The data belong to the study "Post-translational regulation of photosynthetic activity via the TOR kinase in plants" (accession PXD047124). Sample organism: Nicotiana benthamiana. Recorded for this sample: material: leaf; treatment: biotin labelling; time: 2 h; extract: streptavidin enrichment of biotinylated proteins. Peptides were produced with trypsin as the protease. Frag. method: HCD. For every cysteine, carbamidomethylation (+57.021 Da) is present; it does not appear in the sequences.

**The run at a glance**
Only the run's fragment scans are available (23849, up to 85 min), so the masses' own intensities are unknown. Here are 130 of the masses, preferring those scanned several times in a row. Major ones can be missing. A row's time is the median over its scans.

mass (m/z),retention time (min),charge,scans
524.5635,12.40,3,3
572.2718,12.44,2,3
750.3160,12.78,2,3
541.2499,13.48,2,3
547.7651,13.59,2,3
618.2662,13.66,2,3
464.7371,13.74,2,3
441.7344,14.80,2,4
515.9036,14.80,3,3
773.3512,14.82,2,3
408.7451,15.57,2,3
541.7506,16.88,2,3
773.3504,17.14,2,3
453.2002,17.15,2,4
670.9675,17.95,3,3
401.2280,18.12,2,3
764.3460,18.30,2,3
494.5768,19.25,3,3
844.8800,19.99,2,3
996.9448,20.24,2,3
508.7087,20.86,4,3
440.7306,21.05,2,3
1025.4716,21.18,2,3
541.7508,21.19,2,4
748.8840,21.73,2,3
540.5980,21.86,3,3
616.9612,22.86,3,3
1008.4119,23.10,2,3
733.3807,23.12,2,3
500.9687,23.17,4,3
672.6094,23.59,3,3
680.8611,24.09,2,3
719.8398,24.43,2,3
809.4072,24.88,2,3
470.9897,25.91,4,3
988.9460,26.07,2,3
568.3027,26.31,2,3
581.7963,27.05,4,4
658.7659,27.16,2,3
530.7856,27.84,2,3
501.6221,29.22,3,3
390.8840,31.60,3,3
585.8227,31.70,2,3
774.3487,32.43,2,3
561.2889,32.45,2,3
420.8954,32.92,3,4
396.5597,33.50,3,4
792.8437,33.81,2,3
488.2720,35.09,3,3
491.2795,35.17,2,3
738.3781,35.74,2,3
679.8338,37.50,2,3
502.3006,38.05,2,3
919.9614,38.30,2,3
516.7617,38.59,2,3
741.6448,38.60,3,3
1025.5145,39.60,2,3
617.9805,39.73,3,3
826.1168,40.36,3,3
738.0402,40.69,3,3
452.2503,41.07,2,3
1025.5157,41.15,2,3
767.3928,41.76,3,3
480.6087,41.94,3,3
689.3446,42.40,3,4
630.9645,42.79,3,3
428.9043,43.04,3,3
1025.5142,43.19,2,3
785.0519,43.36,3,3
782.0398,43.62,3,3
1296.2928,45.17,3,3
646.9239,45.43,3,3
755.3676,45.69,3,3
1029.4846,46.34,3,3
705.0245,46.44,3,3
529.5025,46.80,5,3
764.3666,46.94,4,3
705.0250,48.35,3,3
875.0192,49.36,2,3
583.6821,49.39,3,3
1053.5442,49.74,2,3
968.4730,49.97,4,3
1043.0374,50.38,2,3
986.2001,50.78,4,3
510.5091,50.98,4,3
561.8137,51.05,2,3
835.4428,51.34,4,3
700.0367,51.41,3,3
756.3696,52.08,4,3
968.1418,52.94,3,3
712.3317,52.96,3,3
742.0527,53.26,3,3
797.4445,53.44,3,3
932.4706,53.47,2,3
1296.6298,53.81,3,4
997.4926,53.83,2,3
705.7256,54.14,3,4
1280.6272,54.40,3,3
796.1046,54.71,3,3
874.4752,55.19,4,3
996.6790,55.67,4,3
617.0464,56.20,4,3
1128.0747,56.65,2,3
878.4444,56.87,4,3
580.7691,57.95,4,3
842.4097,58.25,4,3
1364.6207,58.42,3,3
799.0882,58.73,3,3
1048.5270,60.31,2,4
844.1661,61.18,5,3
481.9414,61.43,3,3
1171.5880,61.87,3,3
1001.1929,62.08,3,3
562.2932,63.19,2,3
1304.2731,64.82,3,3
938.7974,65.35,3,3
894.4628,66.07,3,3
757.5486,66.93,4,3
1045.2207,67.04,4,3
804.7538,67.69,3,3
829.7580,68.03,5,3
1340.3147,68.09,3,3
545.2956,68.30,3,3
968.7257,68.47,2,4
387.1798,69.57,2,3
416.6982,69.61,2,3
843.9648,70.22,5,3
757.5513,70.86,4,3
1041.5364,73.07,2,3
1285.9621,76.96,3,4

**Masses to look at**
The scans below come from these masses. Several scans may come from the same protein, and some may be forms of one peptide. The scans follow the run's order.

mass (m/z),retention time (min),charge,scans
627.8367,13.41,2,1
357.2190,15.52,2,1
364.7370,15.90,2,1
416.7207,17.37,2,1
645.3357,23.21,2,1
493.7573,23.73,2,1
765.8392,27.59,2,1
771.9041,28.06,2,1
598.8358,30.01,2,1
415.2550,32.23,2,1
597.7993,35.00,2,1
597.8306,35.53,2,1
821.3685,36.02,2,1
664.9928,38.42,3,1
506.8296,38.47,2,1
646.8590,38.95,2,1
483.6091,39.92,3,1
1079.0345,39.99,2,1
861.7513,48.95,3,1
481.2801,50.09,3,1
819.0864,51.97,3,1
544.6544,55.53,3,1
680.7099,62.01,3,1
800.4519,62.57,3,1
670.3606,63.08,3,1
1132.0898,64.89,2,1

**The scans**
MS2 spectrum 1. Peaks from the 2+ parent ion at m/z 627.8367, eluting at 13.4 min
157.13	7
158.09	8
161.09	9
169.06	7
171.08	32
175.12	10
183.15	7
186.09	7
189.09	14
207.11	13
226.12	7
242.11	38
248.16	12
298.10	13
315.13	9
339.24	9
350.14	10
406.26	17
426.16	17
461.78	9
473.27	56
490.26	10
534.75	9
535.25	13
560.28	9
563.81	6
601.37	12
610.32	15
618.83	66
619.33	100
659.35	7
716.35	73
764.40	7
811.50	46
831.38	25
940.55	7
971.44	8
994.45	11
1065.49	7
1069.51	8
Fragment annotation:
y2	248.16
y4	473.27
y5	601.37
y7	811.50
y7(2+)	406.26
y8	940.55
y10(2+)	563.81
b2	186.09
b3	315.13
y8-H2O(2+)	461.78
b2-NH3	169.06
b3-NH3	298.10
b4-H2O	426.16
b7-H2O	764.40
a2	158.09
parent-H2O(2+)	618.83
parent-NH3(2+)	619.33
int(PQ)	226.12
int(PLK)	339.24
Interpretation: QGEEPLKPQTK 99%
From: Protein NOI4-like (LOC107803671, A0A1S4B268, Nicotiana tabacum)

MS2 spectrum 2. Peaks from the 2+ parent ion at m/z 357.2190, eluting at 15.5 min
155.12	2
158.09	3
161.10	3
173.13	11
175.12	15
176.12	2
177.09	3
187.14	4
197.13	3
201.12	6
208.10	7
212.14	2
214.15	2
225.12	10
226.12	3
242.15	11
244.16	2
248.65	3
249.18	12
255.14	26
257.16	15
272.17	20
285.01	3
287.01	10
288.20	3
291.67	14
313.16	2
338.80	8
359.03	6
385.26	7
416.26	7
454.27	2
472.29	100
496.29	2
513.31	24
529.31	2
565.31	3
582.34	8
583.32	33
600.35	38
Fragment annotation:
y1	175.12
y2	272.17
y3	385.26
y5	513.31
y5(2+)	257.16
y6	600.35
b2	201.12
y1-NH3	158.09
y2-NH3	255.14
y5-NH3	496.29
y5-NH3(2+)	248.65
y6-H2O	582.34
y6-NH3	583.32
y6-H2O(2+)	291.67
a2	173.13
int(GAI)	242.15
Interpretation: LSGAIPR 95%
From: Leucine-rich repeat receptor-like protein kinase PXC2 (LOC107826695, A0A1S4D761, Nicotiana tabacum)

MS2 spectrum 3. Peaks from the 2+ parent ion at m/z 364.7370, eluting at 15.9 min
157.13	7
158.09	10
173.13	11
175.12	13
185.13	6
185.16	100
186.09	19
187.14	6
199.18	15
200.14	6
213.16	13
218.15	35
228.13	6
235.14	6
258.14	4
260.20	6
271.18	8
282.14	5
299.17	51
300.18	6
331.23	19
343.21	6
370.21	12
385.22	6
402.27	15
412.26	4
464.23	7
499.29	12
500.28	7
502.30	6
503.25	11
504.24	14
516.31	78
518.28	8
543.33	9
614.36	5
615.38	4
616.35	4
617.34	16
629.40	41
Fragment annotation:
y2	218.15
y3	331.23
y4	402.27
y5	516.31
y6	629.40
b2	213.16
y2-H2O	200.14
y5-NH3	499.29
a2	185.16
int(AL-CO)	157.13
int(NA-CO)	158.09
int(AL)	185.13
int(NA)	186.09
int(IN)	228.13
int(INA)	299.17
int(NALA)	370.21
int(INAL)	412.26
Interpretation: VINALAK 90%

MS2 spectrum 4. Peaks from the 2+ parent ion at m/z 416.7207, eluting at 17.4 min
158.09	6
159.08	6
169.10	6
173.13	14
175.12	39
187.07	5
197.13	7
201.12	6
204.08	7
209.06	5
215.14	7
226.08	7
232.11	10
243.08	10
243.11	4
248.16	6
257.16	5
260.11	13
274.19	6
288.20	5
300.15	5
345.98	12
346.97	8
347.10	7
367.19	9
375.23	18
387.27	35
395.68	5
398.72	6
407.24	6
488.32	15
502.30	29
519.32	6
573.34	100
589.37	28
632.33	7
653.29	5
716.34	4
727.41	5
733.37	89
Fragment annotation:
y1	175.12
y2	274.19
y3	387.27
y4	502.30
y5	573.34
y6	733.37
y6(2+)	367.19
b2	260.11
y1-NH3	158.09
y2-NH3	257.16
y6-NH3	716.34
a2	232.11
int(AD-CO)	159.08
int(AD)	187.07
int(ADL)	300.15
int(CAD)	347.10
Interpretation: VCADLVR 95%
From: 40S ribosomal protein S20-2-like (LOC104222031, A0A1U7WA25, Nicotiana sylvestris)

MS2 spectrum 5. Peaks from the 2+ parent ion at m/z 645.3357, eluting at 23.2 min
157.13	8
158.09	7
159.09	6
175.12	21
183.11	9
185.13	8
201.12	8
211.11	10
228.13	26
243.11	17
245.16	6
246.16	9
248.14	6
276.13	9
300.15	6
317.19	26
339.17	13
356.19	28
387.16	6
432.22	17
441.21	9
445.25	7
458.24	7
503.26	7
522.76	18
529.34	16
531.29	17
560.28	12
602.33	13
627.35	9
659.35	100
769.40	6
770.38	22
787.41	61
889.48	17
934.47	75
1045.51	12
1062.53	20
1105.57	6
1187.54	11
Fragment annotation:
y1	175.12
y2	246.16
y3	317.19
y4	432.22
y5	531.29
y6	602.33
y7	659.35
y8	787.41
y9	934.47
y10	1062.53
b2	228.13
b3	356.19
b4	503.26
y1-NH3	158.09
y8-H2O	769.40
y8-NH3	770.38
y10-NH3	1045.51
y10-H2O(2+)	522.76
b2-NH3	211.11
b3-NH3	339.17
int(NQ)	243.11
int(QF-CO)	248.14
int(QF)	276.13
Interpretation: LNQFQGAVDAAR 99%
From: Clathrin heavy chain (LOC104211205, A0A1U7UQZ7, Nicotiana sylvestris)

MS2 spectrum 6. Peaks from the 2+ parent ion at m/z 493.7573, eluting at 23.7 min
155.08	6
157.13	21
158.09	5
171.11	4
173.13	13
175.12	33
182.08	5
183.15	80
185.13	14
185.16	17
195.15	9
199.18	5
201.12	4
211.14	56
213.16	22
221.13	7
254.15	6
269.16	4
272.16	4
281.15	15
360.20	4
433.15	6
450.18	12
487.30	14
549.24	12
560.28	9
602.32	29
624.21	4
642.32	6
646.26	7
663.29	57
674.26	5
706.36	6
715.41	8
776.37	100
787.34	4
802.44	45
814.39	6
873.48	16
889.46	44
Fragment annotation:
y1	175.12
y3	450.18
y4	549.24
y5	663.29
y6	776.37
y7	889.46
b2	211.14
y1-NH3	158.09
y3-NH3	433.15
y5-NH3	646.26
a2	183.15
Interpretation: PLINVCDR 99%
From: Clathrin heavy chain (LOC104211205, A0A1U7UQZ7, Nicotiana sylvestris)

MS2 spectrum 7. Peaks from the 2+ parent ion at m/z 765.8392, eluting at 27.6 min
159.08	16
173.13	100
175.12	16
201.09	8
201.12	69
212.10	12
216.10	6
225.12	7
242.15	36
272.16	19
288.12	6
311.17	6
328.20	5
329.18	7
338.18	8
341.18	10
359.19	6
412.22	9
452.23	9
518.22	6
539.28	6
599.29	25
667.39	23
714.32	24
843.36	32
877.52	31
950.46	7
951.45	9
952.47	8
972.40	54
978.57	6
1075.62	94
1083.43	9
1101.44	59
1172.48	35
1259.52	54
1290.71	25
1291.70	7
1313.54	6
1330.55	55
Fragment annotation:
y1	175.12
y2	338.18
y3	452.23
y4	599.29
y5	714.32
y6	843.36
y7	972.40
y8	1101.44
y9	1172.48
y10	1259.52
y11	1330.55
b2	201.12
b3	272.16
b4	359.19
y8-H2O	1083.43
y11-NH3	1313.54
b4-H2O	341.18
b5-H2O	412.22
a2	173.13
int(AS)	159.08
int(AE)	201.09
int(SAE)	288.12
Interpretation: SIASAEEEDFNYR 99%
From: Photosystem II stability/assembly factor (LOC104218441, A0A1U7VZ06, Nicotiana sylvestris)

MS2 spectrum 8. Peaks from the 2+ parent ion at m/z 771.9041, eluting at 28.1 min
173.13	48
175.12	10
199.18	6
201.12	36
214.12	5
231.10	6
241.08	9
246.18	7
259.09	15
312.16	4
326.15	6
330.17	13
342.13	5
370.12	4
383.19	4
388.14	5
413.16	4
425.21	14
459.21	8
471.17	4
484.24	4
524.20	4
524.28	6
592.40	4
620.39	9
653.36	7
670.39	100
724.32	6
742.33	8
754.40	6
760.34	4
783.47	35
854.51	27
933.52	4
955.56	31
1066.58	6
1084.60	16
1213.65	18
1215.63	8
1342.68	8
Fragment annotation:
y2	246.18
y6	670.39
y7	783.47
y8	854.51
y9	955.56
y10	1084.60
y11	1213.65
y12	1342.68
b2	201.12
b3	330.17
b4	459.21
b7	760.34
y6-NH3	653.36
y10-H2O	1066.58
b3-H2O	312.16
b7-H2O	742.33
a2	173.13
int(NV)	214.12
int(ET)	231.10
int(EE-H2O)	241.08
int(EE)	259.09
int(PNN)	326.15
int(EEE-H2O)	370.12
int(EEE)	388.14
int(PNNV)	425.21
int(PNNVV)	524.28
Interpretation: SLEEETALPNNVVK 99%
From: Nuclear transport factor 2 (LOC107783662, A0AC58TT18, Nicotiana tabacum)

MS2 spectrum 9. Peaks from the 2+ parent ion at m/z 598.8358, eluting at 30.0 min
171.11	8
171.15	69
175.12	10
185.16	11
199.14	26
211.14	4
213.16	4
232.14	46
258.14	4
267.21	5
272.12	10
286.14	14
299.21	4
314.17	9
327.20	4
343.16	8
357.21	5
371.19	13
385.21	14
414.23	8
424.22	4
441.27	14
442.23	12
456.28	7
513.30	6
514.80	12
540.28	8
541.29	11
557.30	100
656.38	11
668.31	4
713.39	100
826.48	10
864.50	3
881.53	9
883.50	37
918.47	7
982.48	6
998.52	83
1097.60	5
Fragment annotation:
y1	175.12
y2	232.14
y5	557.30
y6	656.38
y7	713.39
y8	826.48
y9	883.50
y10	998.52
y11	1097.60
b2	199.14
b3	314.17
b4	371.19
b6	541.29
y5-NH3	540.28
a2	171.15
a6	513.30
int(GL)	171.11
int(PI)	211.14
int(VDG)	272.12
int(DGL)	286.14
int(GLGV)	327.20
int(DGLG)	343.16
int(VDGL)	385.21
Interpretation: VVDGLGVPIDGR 99%
From: ATP synthase subunit alpha (atp1, Q5M9V4, Nicotiana tabacum)

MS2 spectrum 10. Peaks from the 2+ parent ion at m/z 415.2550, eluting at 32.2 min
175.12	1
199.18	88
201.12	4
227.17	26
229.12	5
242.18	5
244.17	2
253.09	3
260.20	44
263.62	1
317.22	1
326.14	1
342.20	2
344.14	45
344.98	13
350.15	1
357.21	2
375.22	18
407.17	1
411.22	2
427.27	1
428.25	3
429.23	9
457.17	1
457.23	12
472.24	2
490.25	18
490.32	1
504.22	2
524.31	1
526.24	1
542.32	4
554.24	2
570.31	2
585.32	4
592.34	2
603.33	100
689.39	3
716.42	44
Fragment annotation:
y2	260.20
y3	375.22
y4	490.25
y5	603.33
y6	716.42
b2	227.17
b5	570.31
y2-H2O	242.18
y3-H2O	357.21
y4-H2O	472.24
y5-H2O	585.32
a2	199.18
a5	542.32
int(LD-CO)	201.12
int(LD)	229.12
int(LLD)	342.20
int(LDD)	344.14
int(LLDD)	457.23
Interpretation: LLLDDLK 95%
From: NADPH-protochlorophyllide oxidoreductase (LOC104243880, A0A1U7YF67, Nicotiana sylvestris)
Apparently also in the isolation window: GPDHFPFQGIK (3+), giving y3 317.22, b4 407.17, b5 554.24, y5 592.34, y6 689.39

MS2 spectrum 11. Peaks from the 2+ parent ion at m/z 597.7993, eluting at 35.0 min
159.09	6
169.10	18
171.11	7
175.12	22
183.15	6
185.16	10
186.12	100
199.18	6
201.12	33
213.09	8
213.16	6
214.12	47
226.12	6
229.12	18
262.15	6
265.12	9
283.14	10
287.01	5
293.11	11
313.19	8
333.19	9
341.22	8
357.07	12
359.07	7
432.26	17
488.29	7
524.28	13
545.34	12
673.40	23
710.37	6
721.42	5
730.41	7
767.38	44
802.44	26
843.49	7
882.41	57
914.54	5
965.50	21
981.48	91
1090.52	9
Fragment annotation:
y1	175.12
y4	524.28
y5	710.37
y6	767.38
y7	882.41
y8	981.48
b2	214.12
b3	313.19
a2	186.12
W immonium	159.09
Interpretation: NVVDGWTTFR 99%
From: Pectinesterase (LOC107782372, A0A1S3Z2T8, Nicotiana tabacum)
Apparently also in the isolation window: DLYEQIVASR (2+), giving b2 229.12, y2 262.15, y3 333.19, y4 432.26, y5 545.34, y6 673.40, y7 802.44, y8 965.50

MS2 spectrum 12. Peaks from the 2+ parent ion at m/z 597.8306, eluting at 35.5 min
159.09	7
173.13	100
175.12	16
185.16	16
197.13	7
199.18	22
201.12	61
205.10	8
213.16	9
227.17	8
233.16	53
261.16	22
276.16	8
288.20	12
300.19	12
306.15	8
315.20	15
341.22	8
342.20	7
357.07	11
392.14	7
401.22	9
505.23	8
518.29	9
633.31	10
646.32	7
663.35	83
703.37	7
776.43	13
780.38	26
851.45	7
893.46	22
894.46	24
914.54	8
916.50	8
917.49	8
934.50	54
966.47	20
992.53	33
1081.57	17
Fragment annotation:
y6	663.35
y7	776.43
y9	934.50
y10	1081.57
b2	261.16
y6-NH3	646.32
y9-H2O	916.50
b4-H2O	401.22
a2	233.16
int(FGT)	306.15
Interpretation: IFGTLPTNFGK 90%
From: DNA-damage-repair/toleration protein DRT100-like (LOC104248829, A0A1U7YXJ8, Nicotiana sylvestris)

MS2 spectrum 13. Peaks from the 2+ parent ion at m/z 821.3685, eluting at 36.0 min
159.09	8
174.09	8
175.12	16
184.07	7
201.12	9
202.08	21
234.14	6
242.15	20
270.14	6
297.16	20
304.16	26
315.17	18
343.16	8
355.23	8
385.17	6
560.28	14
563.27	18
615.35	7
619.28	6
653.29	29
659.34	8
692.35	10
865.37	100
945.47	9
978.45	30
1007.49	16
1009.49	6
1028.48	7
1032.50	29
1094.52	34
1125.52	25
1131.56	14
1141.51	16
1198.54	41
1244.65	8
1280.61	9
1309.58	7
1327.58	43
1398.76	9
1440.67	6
Fragment annotation:
y1	175.12
y2	304.16
y5	653.29
y7	865.37
y8	978.45
y9	1141.51
y10	1198.54
y11	1327.58
y12	1440.67
b2	202.08
b3	315.17
b2-H2O	184.07
b3-H2O	297.16
a2	174.09
int(SI)	201.12
Interpretation: NSIEGYIPDSFDER 90%
From: DNA-damage-repair/toleration protein DRT100-like (LOC104248829, A0A1U7YXJ8, Nicotiana sylvestris)

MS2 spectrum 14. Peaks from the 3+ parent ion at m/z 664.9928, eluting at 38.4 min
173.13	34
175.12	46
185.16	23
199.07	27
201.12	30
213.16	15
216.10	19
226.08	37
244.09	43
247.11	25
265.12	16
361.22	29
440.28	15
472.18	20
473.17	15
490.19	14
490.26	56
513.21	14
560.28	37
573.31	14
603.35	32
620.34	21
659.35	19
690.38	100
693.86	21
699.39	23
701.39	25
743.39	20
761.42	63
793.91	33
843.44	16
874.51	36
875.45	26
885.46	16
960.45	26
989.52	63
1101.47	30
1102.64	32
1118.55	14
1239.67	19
Fragment annotation:
y1	175.12
y3	361.22
y4	490.26
y5	603.35
y6	690.38
y7	761.42
y8	874.51
y9	989.52
y11	1239.67
y11(2+)	620.34
y12(2+)	693.86
y13(2+)	743.39
y14(2+)	793.91
y15(2+)	875.45
b2	244.09
y15-CH4SO(2+)	843.44
b2-H2O	226.08
b4-H2O	490.19
b9-H2O	1101.47
a2	216.10
int(TV-CO)	173.13
int(TV)	201.12
int(YT-H2O)	247.11
int(YT)	265.12
int(M[Oxidation]HLD)	513.21
Interpretation: ENYTVM[Oxidation]HLDLASLESVR 99%
From: NADPH-protochlorophyllide oxidoreductase (LOC104243880, A0A1U7YF67, Nicotiana sylvestris)

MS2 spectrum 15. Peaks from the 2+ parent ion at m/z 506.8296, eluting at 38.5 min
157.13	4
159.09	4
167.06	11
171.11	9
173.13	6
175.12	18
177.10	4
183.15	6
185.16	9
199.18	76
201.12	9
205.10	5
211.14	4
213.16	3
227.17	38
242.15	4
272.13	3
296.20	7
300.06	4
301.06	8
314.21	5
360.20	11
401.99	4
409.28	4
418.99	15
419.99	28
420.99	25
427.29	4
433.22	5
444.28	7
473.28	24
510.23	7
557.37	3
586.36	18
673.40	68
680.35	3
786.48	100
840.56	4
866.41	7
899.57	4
Fragment annotation:
y1	175.12
y5	673.40
y6	786.48
y7	899.57
b2	227.17
a2	199.18
int(QL)	242.15
Interpretation: LLIKQLER 40%; or IILAVKEAR 10%
From: Chromatin assembly factor 1 subunit FAS1 (LOC104218287, A0A1U7VL12, Nicotiana sylvestris), if the peptide is right

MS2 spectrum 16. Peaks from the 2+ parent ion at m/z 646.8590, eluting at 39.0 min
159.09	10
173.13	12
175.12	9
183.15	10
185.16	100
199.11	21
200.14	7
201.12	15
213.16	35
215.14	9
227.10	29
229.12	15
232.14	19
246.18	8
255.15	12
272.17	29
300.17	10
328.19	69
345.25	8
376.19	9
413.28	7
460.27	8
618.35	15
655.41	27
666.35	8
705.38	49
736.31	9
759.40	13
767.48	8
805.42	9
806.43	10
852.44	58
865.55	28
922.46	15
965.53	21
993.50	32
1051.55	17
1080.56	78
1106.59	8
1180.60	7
Fragment annotation:
y2	246.18
y3	345.25
y4	460.27
y6	618.35
y7	705.38
y8	852.44
y9	965.53
y10	1080.56
b2	213.16
b3	328.19
a2	185.16
int(ID-CO)	201.12
int(ID)	229.12
int(DLF)	376.19
Interpretation: VIDLFSSADVVK 99%
From: 40S ribosomal protein S20-2-like (LOC104222031, A0A1U7WA25, Nicotiana sylvestris)

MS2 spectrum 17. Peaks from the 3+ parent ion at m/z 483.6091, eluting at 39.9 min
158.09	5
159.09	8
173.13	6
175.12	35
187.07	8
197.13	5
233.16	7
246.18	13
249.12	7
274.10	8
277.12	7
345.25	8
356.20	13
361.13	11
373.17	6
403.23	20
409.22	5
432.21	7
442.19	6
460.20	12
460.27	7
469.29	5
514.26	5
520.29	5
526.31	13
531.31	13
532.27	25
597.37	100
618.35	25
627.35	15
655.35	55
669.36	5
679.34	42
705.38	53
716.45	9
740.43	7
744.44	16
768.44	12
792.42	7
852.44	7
Compared with scan 16, the neutral mass is about 156.10 Da heavier. The peaks in common include scan 16's y2, y3, y4, y6, y7 and y8.
Fragment annotation:
y2	246.18
y3	345.25
y3(2+)	173.13
y4	460.27
y5	531.31
y6	618.35
y7	705.38
y8	852.44
b5	597.37
b6	744.44
y10-NH3(2+)	532.27
a6	716.45
int(AD)	187.07
int(SAD)	274.10
int(SSAD)	361.13
int(SADV)	373.17
Interpretation: RVIDLFSSADVVK 99%
From: 40S ribosomal protein S20-2-like (LOC104222031, A0A1U7WA25, Nicotiana sylvestris)
Apparently also in the isolation window: RAQLGEIFELDR (3+), giving y1 175.12, b3 356.20, y3 403.23, b4 469.29, b5 526.31, b6 655.35, y5 679.34, b7 768.44, y6 792.42

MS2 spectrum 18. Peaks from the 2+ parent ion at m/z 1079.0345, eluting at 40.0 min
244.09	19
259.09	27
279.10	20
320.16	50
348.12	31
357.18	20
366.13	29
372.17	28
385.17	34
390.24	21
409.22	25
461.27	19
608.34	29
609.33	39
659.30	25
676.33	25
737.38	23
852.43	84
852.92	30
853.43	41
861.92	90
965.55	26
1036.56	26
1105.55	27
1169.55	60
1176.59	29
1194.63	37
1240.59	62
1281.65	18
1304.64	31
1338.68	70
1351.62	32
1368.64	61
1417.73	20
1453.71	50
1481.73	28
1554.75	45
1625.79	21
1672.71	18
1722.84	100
Fragment annotation:
y4	390.24
y5	461.27
y6	608.34
y7	737.38
y11	1169.55
y12	1240.59
y13	1368.64
y14	1481.73
b3	320.16
b6	676.33
y11-CH4SO	1105.55
y12-CH4SO	1176.59
y13-CH4SO	1304.64
y13-NH3	1351.62
y14-CH4SO	1417.73
b6-NH3	659.30
int(LNE)	357.18
Interpretation: VYGLNEIQAGEM[Oxidation]VEFASGVK 90%
From: ATP synthase subunit alpha (atp1, Q5M9V4, Nicotiana tabacum)

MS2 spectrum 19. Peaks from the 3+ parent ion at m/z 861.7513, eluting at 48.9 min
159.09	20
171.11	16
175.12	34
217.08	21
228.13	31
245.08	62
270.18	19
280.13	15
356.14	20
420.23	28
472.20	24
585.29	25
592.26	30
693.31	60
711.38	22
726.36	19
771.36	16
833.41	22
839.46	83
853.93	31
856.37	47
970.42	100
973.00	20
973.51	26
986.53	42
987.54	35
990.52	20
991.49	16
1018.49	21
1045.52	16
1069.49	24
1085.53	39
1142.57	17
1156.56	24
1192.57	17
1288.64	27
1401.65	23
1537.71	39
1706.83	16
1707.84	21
Fragment annotation:
y5	592.26
y6	693.31
y7	856.37
y8	970.42
y9	1069.49
y13	1537.71
y14(2+)	833.41
b2	245.08
b4	472.20
b5	585.29
b6	771.36
b11	1401.65
y16-NH3(2+)	991.49
a2	217.08
int(IN)	228.13
int(PEE)	356.14
W immonium	159.09
Interpretation: DEINLWFKPEELVNYTSNS[Formyl]EK 45%; or DEINLWFKPEELVNYTS[Formyl]NSEK 45%
From: Nucleoside diphosphate kinase 3 (LOC107782115, A0AC58SHZ7, Nicotiana tabacum)

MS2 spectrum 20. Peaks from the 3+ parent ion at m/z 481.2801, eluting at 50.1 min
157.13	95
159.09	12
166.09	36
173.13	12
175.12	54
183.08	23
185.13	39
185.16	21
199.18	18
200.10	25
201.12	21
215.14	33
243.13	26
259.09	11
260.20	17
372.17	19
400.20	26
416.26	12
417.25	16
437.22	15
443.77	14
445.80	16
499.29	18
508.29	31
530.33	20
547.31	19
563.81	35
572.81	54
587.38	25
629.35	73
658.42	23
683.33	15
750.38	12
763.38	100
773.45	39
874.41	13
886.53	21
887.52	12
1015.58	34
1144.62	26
Fragment annotation:
y1	175.12
y3	417.25
y4	530.33
y5	658.42
y6	773.45
y7	886.53
y7(2+)	443.77
y8	1015.58
y8(2+)	508.29
y9	1144.62
y9(2+)	572.81
y10(2+)	629.35
b2	185.13
y8-H2O(2+)	499.29
y9-H2O(2+)	563.81
a2	157.13
int(IE-CO)	215.14
int(IE)	243.13
int(EE)	259.09
int(IEE)	372.17
Interpretation: ALIEELDKLLER 99%
From: Exocyst complex component SEC3A (LOC104241423, A0A1U7XRF8, Nicotiana sylvestris)

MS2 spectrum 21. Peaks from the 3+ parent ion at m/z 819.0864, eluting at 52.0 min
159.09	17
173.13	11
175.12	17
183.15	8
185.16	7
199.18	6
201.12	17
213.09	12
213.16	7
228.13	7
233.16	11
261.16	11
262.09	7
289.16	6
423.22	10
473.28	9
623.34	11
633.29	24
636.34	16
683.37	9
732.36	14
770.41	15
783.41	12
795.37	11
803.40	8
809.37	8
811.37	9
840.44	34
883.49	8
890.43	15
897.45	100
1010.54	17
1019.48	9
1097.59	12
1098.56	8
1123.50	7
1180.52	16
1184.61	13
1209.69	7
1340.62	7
Fragment annotation:
y1	175.12
y2	289.16
y4	473.28
y5	636.34
y6	783.41
y7	840.44
y8	897.45
y9	1010.54
y11	1184.61
b2	201.12
b6	623.34
b7	770.41
b8	883.49
a2	173.13
int(PD)	213.09
int(IN)	228.13
int(IF-CO)	233.16
int(IF)	261.16
int(PDPI)	423.22
int(PDPIFL)	683.37
Interpretation: ISPDPIFLTSEASSIGGFYAINR 99%
From: Clathrin heavy chain (LOC104211205, A0A1U7UQZ7, Nicotiana sylvestris)

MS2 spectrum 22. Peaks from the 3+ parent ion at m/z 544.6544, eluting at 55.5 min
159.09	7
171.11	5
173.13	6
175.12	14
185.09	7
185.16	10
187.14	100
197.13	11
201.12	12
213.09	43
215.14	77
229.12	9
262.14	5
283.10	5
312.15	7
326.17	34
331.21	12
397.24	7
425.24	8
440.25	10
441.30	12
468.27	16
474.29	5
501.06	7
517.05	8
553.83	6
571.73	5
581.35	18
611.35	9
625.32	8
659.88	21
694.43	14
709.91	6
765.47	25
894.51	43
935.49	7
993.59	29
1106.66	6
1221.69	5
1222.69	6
Fragment annotation:
y1	175.12
y3	331.21
y4	468.27
y5	581.35
y6	694.43
y7	765.47
y8	894.51
y9	993.59
y11	1221.69
y11(2+)	611.35
y12(2+)	659.88
y12(3+)	440.25
b2	215.14
b2-H2O	197.13
a2	187.14
int(EV-CO)	201.12
int(EV)	229.12
int(VPE)	326.17
int(VPEV)	425.24
int(PEVVEA)	625.32
y11+i	1222.69
Interpretation: TIVPEVVEAIIHGVR 99%
From: Acetylajmalan esterase-like (LOC104243648, A0A1U7XYY2, Nicotiana sylvestris)

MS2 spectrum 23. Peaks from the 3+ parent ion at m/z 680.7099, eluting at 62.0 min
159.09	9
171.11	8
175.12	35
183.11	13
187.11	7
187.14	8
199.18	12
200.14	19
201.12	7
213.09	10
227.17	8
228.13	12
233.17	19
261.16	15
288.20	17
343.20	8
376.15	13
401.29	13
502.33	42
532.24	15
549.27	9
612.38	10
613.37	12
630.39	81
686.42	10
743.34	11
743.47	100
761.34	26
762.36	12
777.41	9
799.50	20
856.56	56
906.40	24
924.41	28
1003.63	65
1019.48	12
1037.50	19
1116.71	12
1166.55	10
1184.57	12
Fragment annotation:
y1	175.12
y2	288.20
y3	401.29
y4	502.33
y5	630.39
y6	743.47
y7	856.56
y8	1003.63
y9	1116.71
b2	228.13
b5	549.27
b7	761.34
b8	924.41
b9	1037.50
b10	1184.57
y5-H2O	612.38
y5-NH3	613.37
b5-NH3	532.24
b7-H2O	743.34
b8-H2O	906.40
b9-H2O	1019.48
b10-H2O	1166.55
a2	200.14
int(LL-CO)	199.18
int(PD)	213.09
int(LL)	227.17
int(LF-CO)	233.17
int(LF)	261.16
int(LQT)	343.20
int(PDY)	376.15
Interpretation: QVGYTPDYLFLLQTILR 99%
From: Clathrin heavy chain (LOC104211205, A0A1U7UQZ7, Nicotiana sylvestris)

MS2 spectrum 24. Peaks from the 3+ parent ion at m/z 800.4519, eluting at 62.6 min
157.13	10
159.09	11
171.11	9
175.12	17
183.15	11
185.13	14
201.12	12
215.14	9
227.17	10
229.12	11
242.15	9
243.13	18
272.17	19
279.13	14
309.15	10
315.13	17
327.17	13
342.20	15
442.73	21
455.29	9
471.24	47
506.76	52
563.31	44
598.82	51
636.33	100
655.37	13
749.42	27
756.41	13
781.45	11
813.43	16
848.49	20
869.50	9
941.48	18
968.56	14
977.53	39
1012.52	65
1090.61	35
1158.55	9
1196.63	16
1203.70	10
Fragment annotation:
y5	636.33
y6	749.42
y7	848.49
y8	977.53
y9	1090.61
y10	1203.70
b9	813.43
b11	941.48
b12	1012.52
b14	1196.63
int(AVA)	242.15
int(PTQ-H2O)	309.15
int(PTQ)	327.17
int(LEV)	342.20
int(ILEV)	455.29
Interpretation: FPAQAAGAVAGALAILEVIPTQYK 85%
From: Aquaporin SIP1-1-like (LOC104222528, A0A1U7WCW4, Nicotiana sylvestris)

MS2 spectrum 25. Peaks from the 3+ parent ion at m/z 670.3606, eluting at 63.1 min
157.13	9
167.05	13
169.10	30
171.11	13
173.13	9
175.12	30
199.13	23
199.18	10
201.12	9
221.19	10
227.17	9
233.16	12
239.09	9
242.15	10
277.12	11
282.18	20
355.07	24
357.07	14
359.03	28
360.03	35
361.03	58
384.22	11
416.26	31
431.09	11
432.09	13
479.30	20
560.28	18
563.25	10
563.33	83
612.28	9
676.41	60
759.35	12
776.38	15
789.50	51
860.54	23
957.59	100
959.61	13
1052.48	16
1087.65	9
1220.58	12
Fragment annotation:
y1	175.12
y3	416.26
y4	563.33
y5	676.41
y6	789.50
y7	860.54
y8	957.59
y8(2+)	479.30
b5	384.22
b8	776.38
b10	1052.48
b12	1220.58
b7-NH3	612.28
b8-NH3	759.35
int(PA)	169.10
int(GL)	171.11
int(LL-CO)	199.18
int(LL)	227.17
int(IQ)	242.15
int(FE)	277.12
int(PAL)	282.18
Interpretation: AAAGLMNFFEPALLFIQR 99%
From: Plastidal glycolate/glycerate translocator 1, chloroplastic (LOC104243228, A0A1U7XXI7, Nicotiana sylvestris)

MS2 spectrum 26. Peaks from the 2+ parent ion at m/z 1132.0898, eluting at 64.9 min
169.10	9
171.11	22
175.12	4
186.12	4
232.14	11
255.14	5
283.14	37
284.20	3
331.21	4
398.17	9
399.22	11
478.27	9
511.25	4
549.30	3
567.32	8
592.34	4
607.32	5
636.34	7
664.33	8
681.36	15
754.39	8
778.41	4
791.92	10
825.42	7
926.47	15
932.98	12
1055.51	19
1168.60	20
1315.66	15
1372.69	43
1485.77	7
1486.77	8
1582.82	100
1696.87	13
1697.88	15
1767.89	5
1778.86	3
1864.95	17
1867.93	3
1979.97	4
Fragment annotation:
y1	175.12
y2	232.14
y3	331.21
y4	478.27
y5	607.32
y6	754.39
y7	825.42
y8	926.47
y9	1055.51
y10	1168.60
y11	1315.66
y12	1372.69
y13	1485.77
y14	1582.82
y14(2+)	791.92
y15	1696.87
y16	1767.89
y17	1864.95
y17(2+)	932.98
y18	1979.97
b2	171.11
b3	284.20
b4	399.22
b6	567.32
b7	681.36
b8	778.41
b6-H2O	549.30
b7-NH3	664.33
int(PA)	169.10
int(PAN)	283.14
int(DPAN)	398.17
y13+i	1486.77
y15+i	1697.88
Interpretation: AVLDPANPLGFLETAFEFVGR 99%
From: Protein BOBBER 1 (LOC107775992, A0A1S3YGN1, Nicotiana tabacum)

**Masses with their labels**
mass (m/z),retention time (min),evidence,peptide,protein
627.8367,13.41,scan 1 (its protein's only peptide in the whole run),QGEEPLKPQTK,Protein NOI4-like (A0A1S4B268) (rests on one peptide)
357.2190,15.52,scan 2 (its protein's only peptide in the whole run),LSGAIPR,Leucine-rich repeat receptor-like protein kinase PXC2 (A0A1S4D761) (rests on one peptide)
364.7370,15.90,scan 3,VINALAK,-
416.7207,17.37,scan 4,VCADLVR,40S ribosomal protein S20-2-like (A0A1U7WA25)
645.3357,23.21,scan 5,LNQFQGAVDAAR,Clathrin heavy chain (A0A1U7UQZ7)
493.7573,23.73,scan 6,PLINVCDR,Clathrin heavy chain (A0A1U7UQZ7)
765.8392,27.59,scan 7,SIASAEEEDFNYR,Photosystem II stability/assembly factor (A0A1U7VZ06)
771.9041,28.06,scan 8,SLEEETALPNNVVK,Nuclear transport factor 2 (A0AC58TT18)
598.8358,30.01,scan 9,VVDGLGVPIDGR,atp1
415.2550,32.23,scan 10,LLLDDLK,NADPH-protochlorophyllide oxidoreductase (A0A1U7YF67)
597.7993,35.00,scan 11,NVVDGWTTFR,Pectinesterase (A0A1S3Z2T8)
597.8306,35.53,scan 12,IFGTLPTNFGK,DNA-damage-repair/toleration protein DRT100-like (A0A1U7YXJ8)
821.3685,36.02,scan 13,NSIEGYIPDSFDER,DNA-damage-repair/toleration protein DRT100-like (A0A1U7YXJ8)
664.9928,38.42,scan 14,ENYTVM[Oxidation]HLDLASLESVR,NADPH-protochlorophyllide oxidoreductase (A0A1U7YF67)
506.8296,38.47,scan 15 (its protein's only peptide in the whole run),LLIKQLER (only a guess),"Chromatin assembly factor 1 subunit FAS1 (A0A1U7VL12), if the peptide is right (rests on one peptide)"
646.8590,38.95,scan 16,VIDLFSSADVVK,40S ribosomal protein S20-2-like (A0A1U7WA25)
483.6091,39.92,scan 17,RVIDLFSSADVVK,40S ribosomal protein S20-2-like (A0A1U7WA25)
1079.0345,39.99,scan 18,VYGLNEIQAGEM[Oxidation]VEFASGVK,atp1
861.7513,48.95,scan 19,DEINLWFKPEELVNYTSNS[Formyl]EK (site uncertain),Nucleoside diphosphate kinase 3 (A0AC58SHZ7)
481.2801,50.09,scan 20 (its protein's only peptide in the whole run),ALIEELDKLLER,Exocyst complex component SEC3A (A0A1U7XRF8) (rests on one peptide)
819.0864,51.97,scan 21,ISPDPIFLTSEASSIGGFYAINR,Clathrin heavy chain (A0A1U7UQZ7)
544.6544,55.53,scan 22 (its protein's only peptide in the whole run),TIVPEVVEAIIHGVR,Acetylajmalan esterase-like (A0A1U7XYY2) (rests on one peptide)
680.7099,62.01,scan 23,QVGYTPDYLFLLQTILR,Clathrin heavy chain (A0A1U7UQZ7)
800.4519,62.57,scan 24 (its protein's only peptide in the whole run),FPAQAAGAVAGALAILEVIPTQYK,Aquaporin SIP1-1-like (A0A1U7WCW4) (rests on one peptide)
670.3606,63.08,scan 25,AAAGLMNFFEPALLFIQR,"Plastidal glycolate/glycerate translocator 1, chloroplastic (A0A1U7XXI7)"
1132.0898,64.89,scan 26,AVLDPANPLGFLETAFEFVGR,Protein BOBBER 1 (A0A1S3YGN1)

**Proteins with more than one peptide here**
- Scans 4, 16 and 17: 3 peptides of 40S ribosomal protein S20-2-like (LOC104222031, A0A1U7WA25, Nicotiana sylvestris). These scans cover residues 39-45 and 91-103 of its 123 residues.
- Scans 5, 6, 21 and 23: 4 peptides of Clathrin heavy chain (LOC104211205, A0A1U7UQZ7, Nicotiana sylvestris). These scans cover residues 311-333, 520-536, 787-794 and 1248-1259 of its 1707 residues.
- Scans 9 and 18: 2 peptides of ATP synthase subunit alpha (atp1, Q5M9V4, Nicotiana tabacum). These scans cover residues 43-62 and 109-120 of its 509 residues.
- Scans 10 and 14: 2 peptides of NADPH-protochlorophyllide oxidoreductase (LOC104243880, A0A1U7YF67, Nicotiana sylvestris). These scans cover residues 136-152 and 206-212 of its 399 residues.
- Scans 12 and 13: 2 peptides of DNA-damage-repair/toleration protein DRT100-like (LOC104248829, A0A1U7YXJ8, Nicotiana sylvestris). These scans cover residues 189-199 and 282-295 of its 366 residues.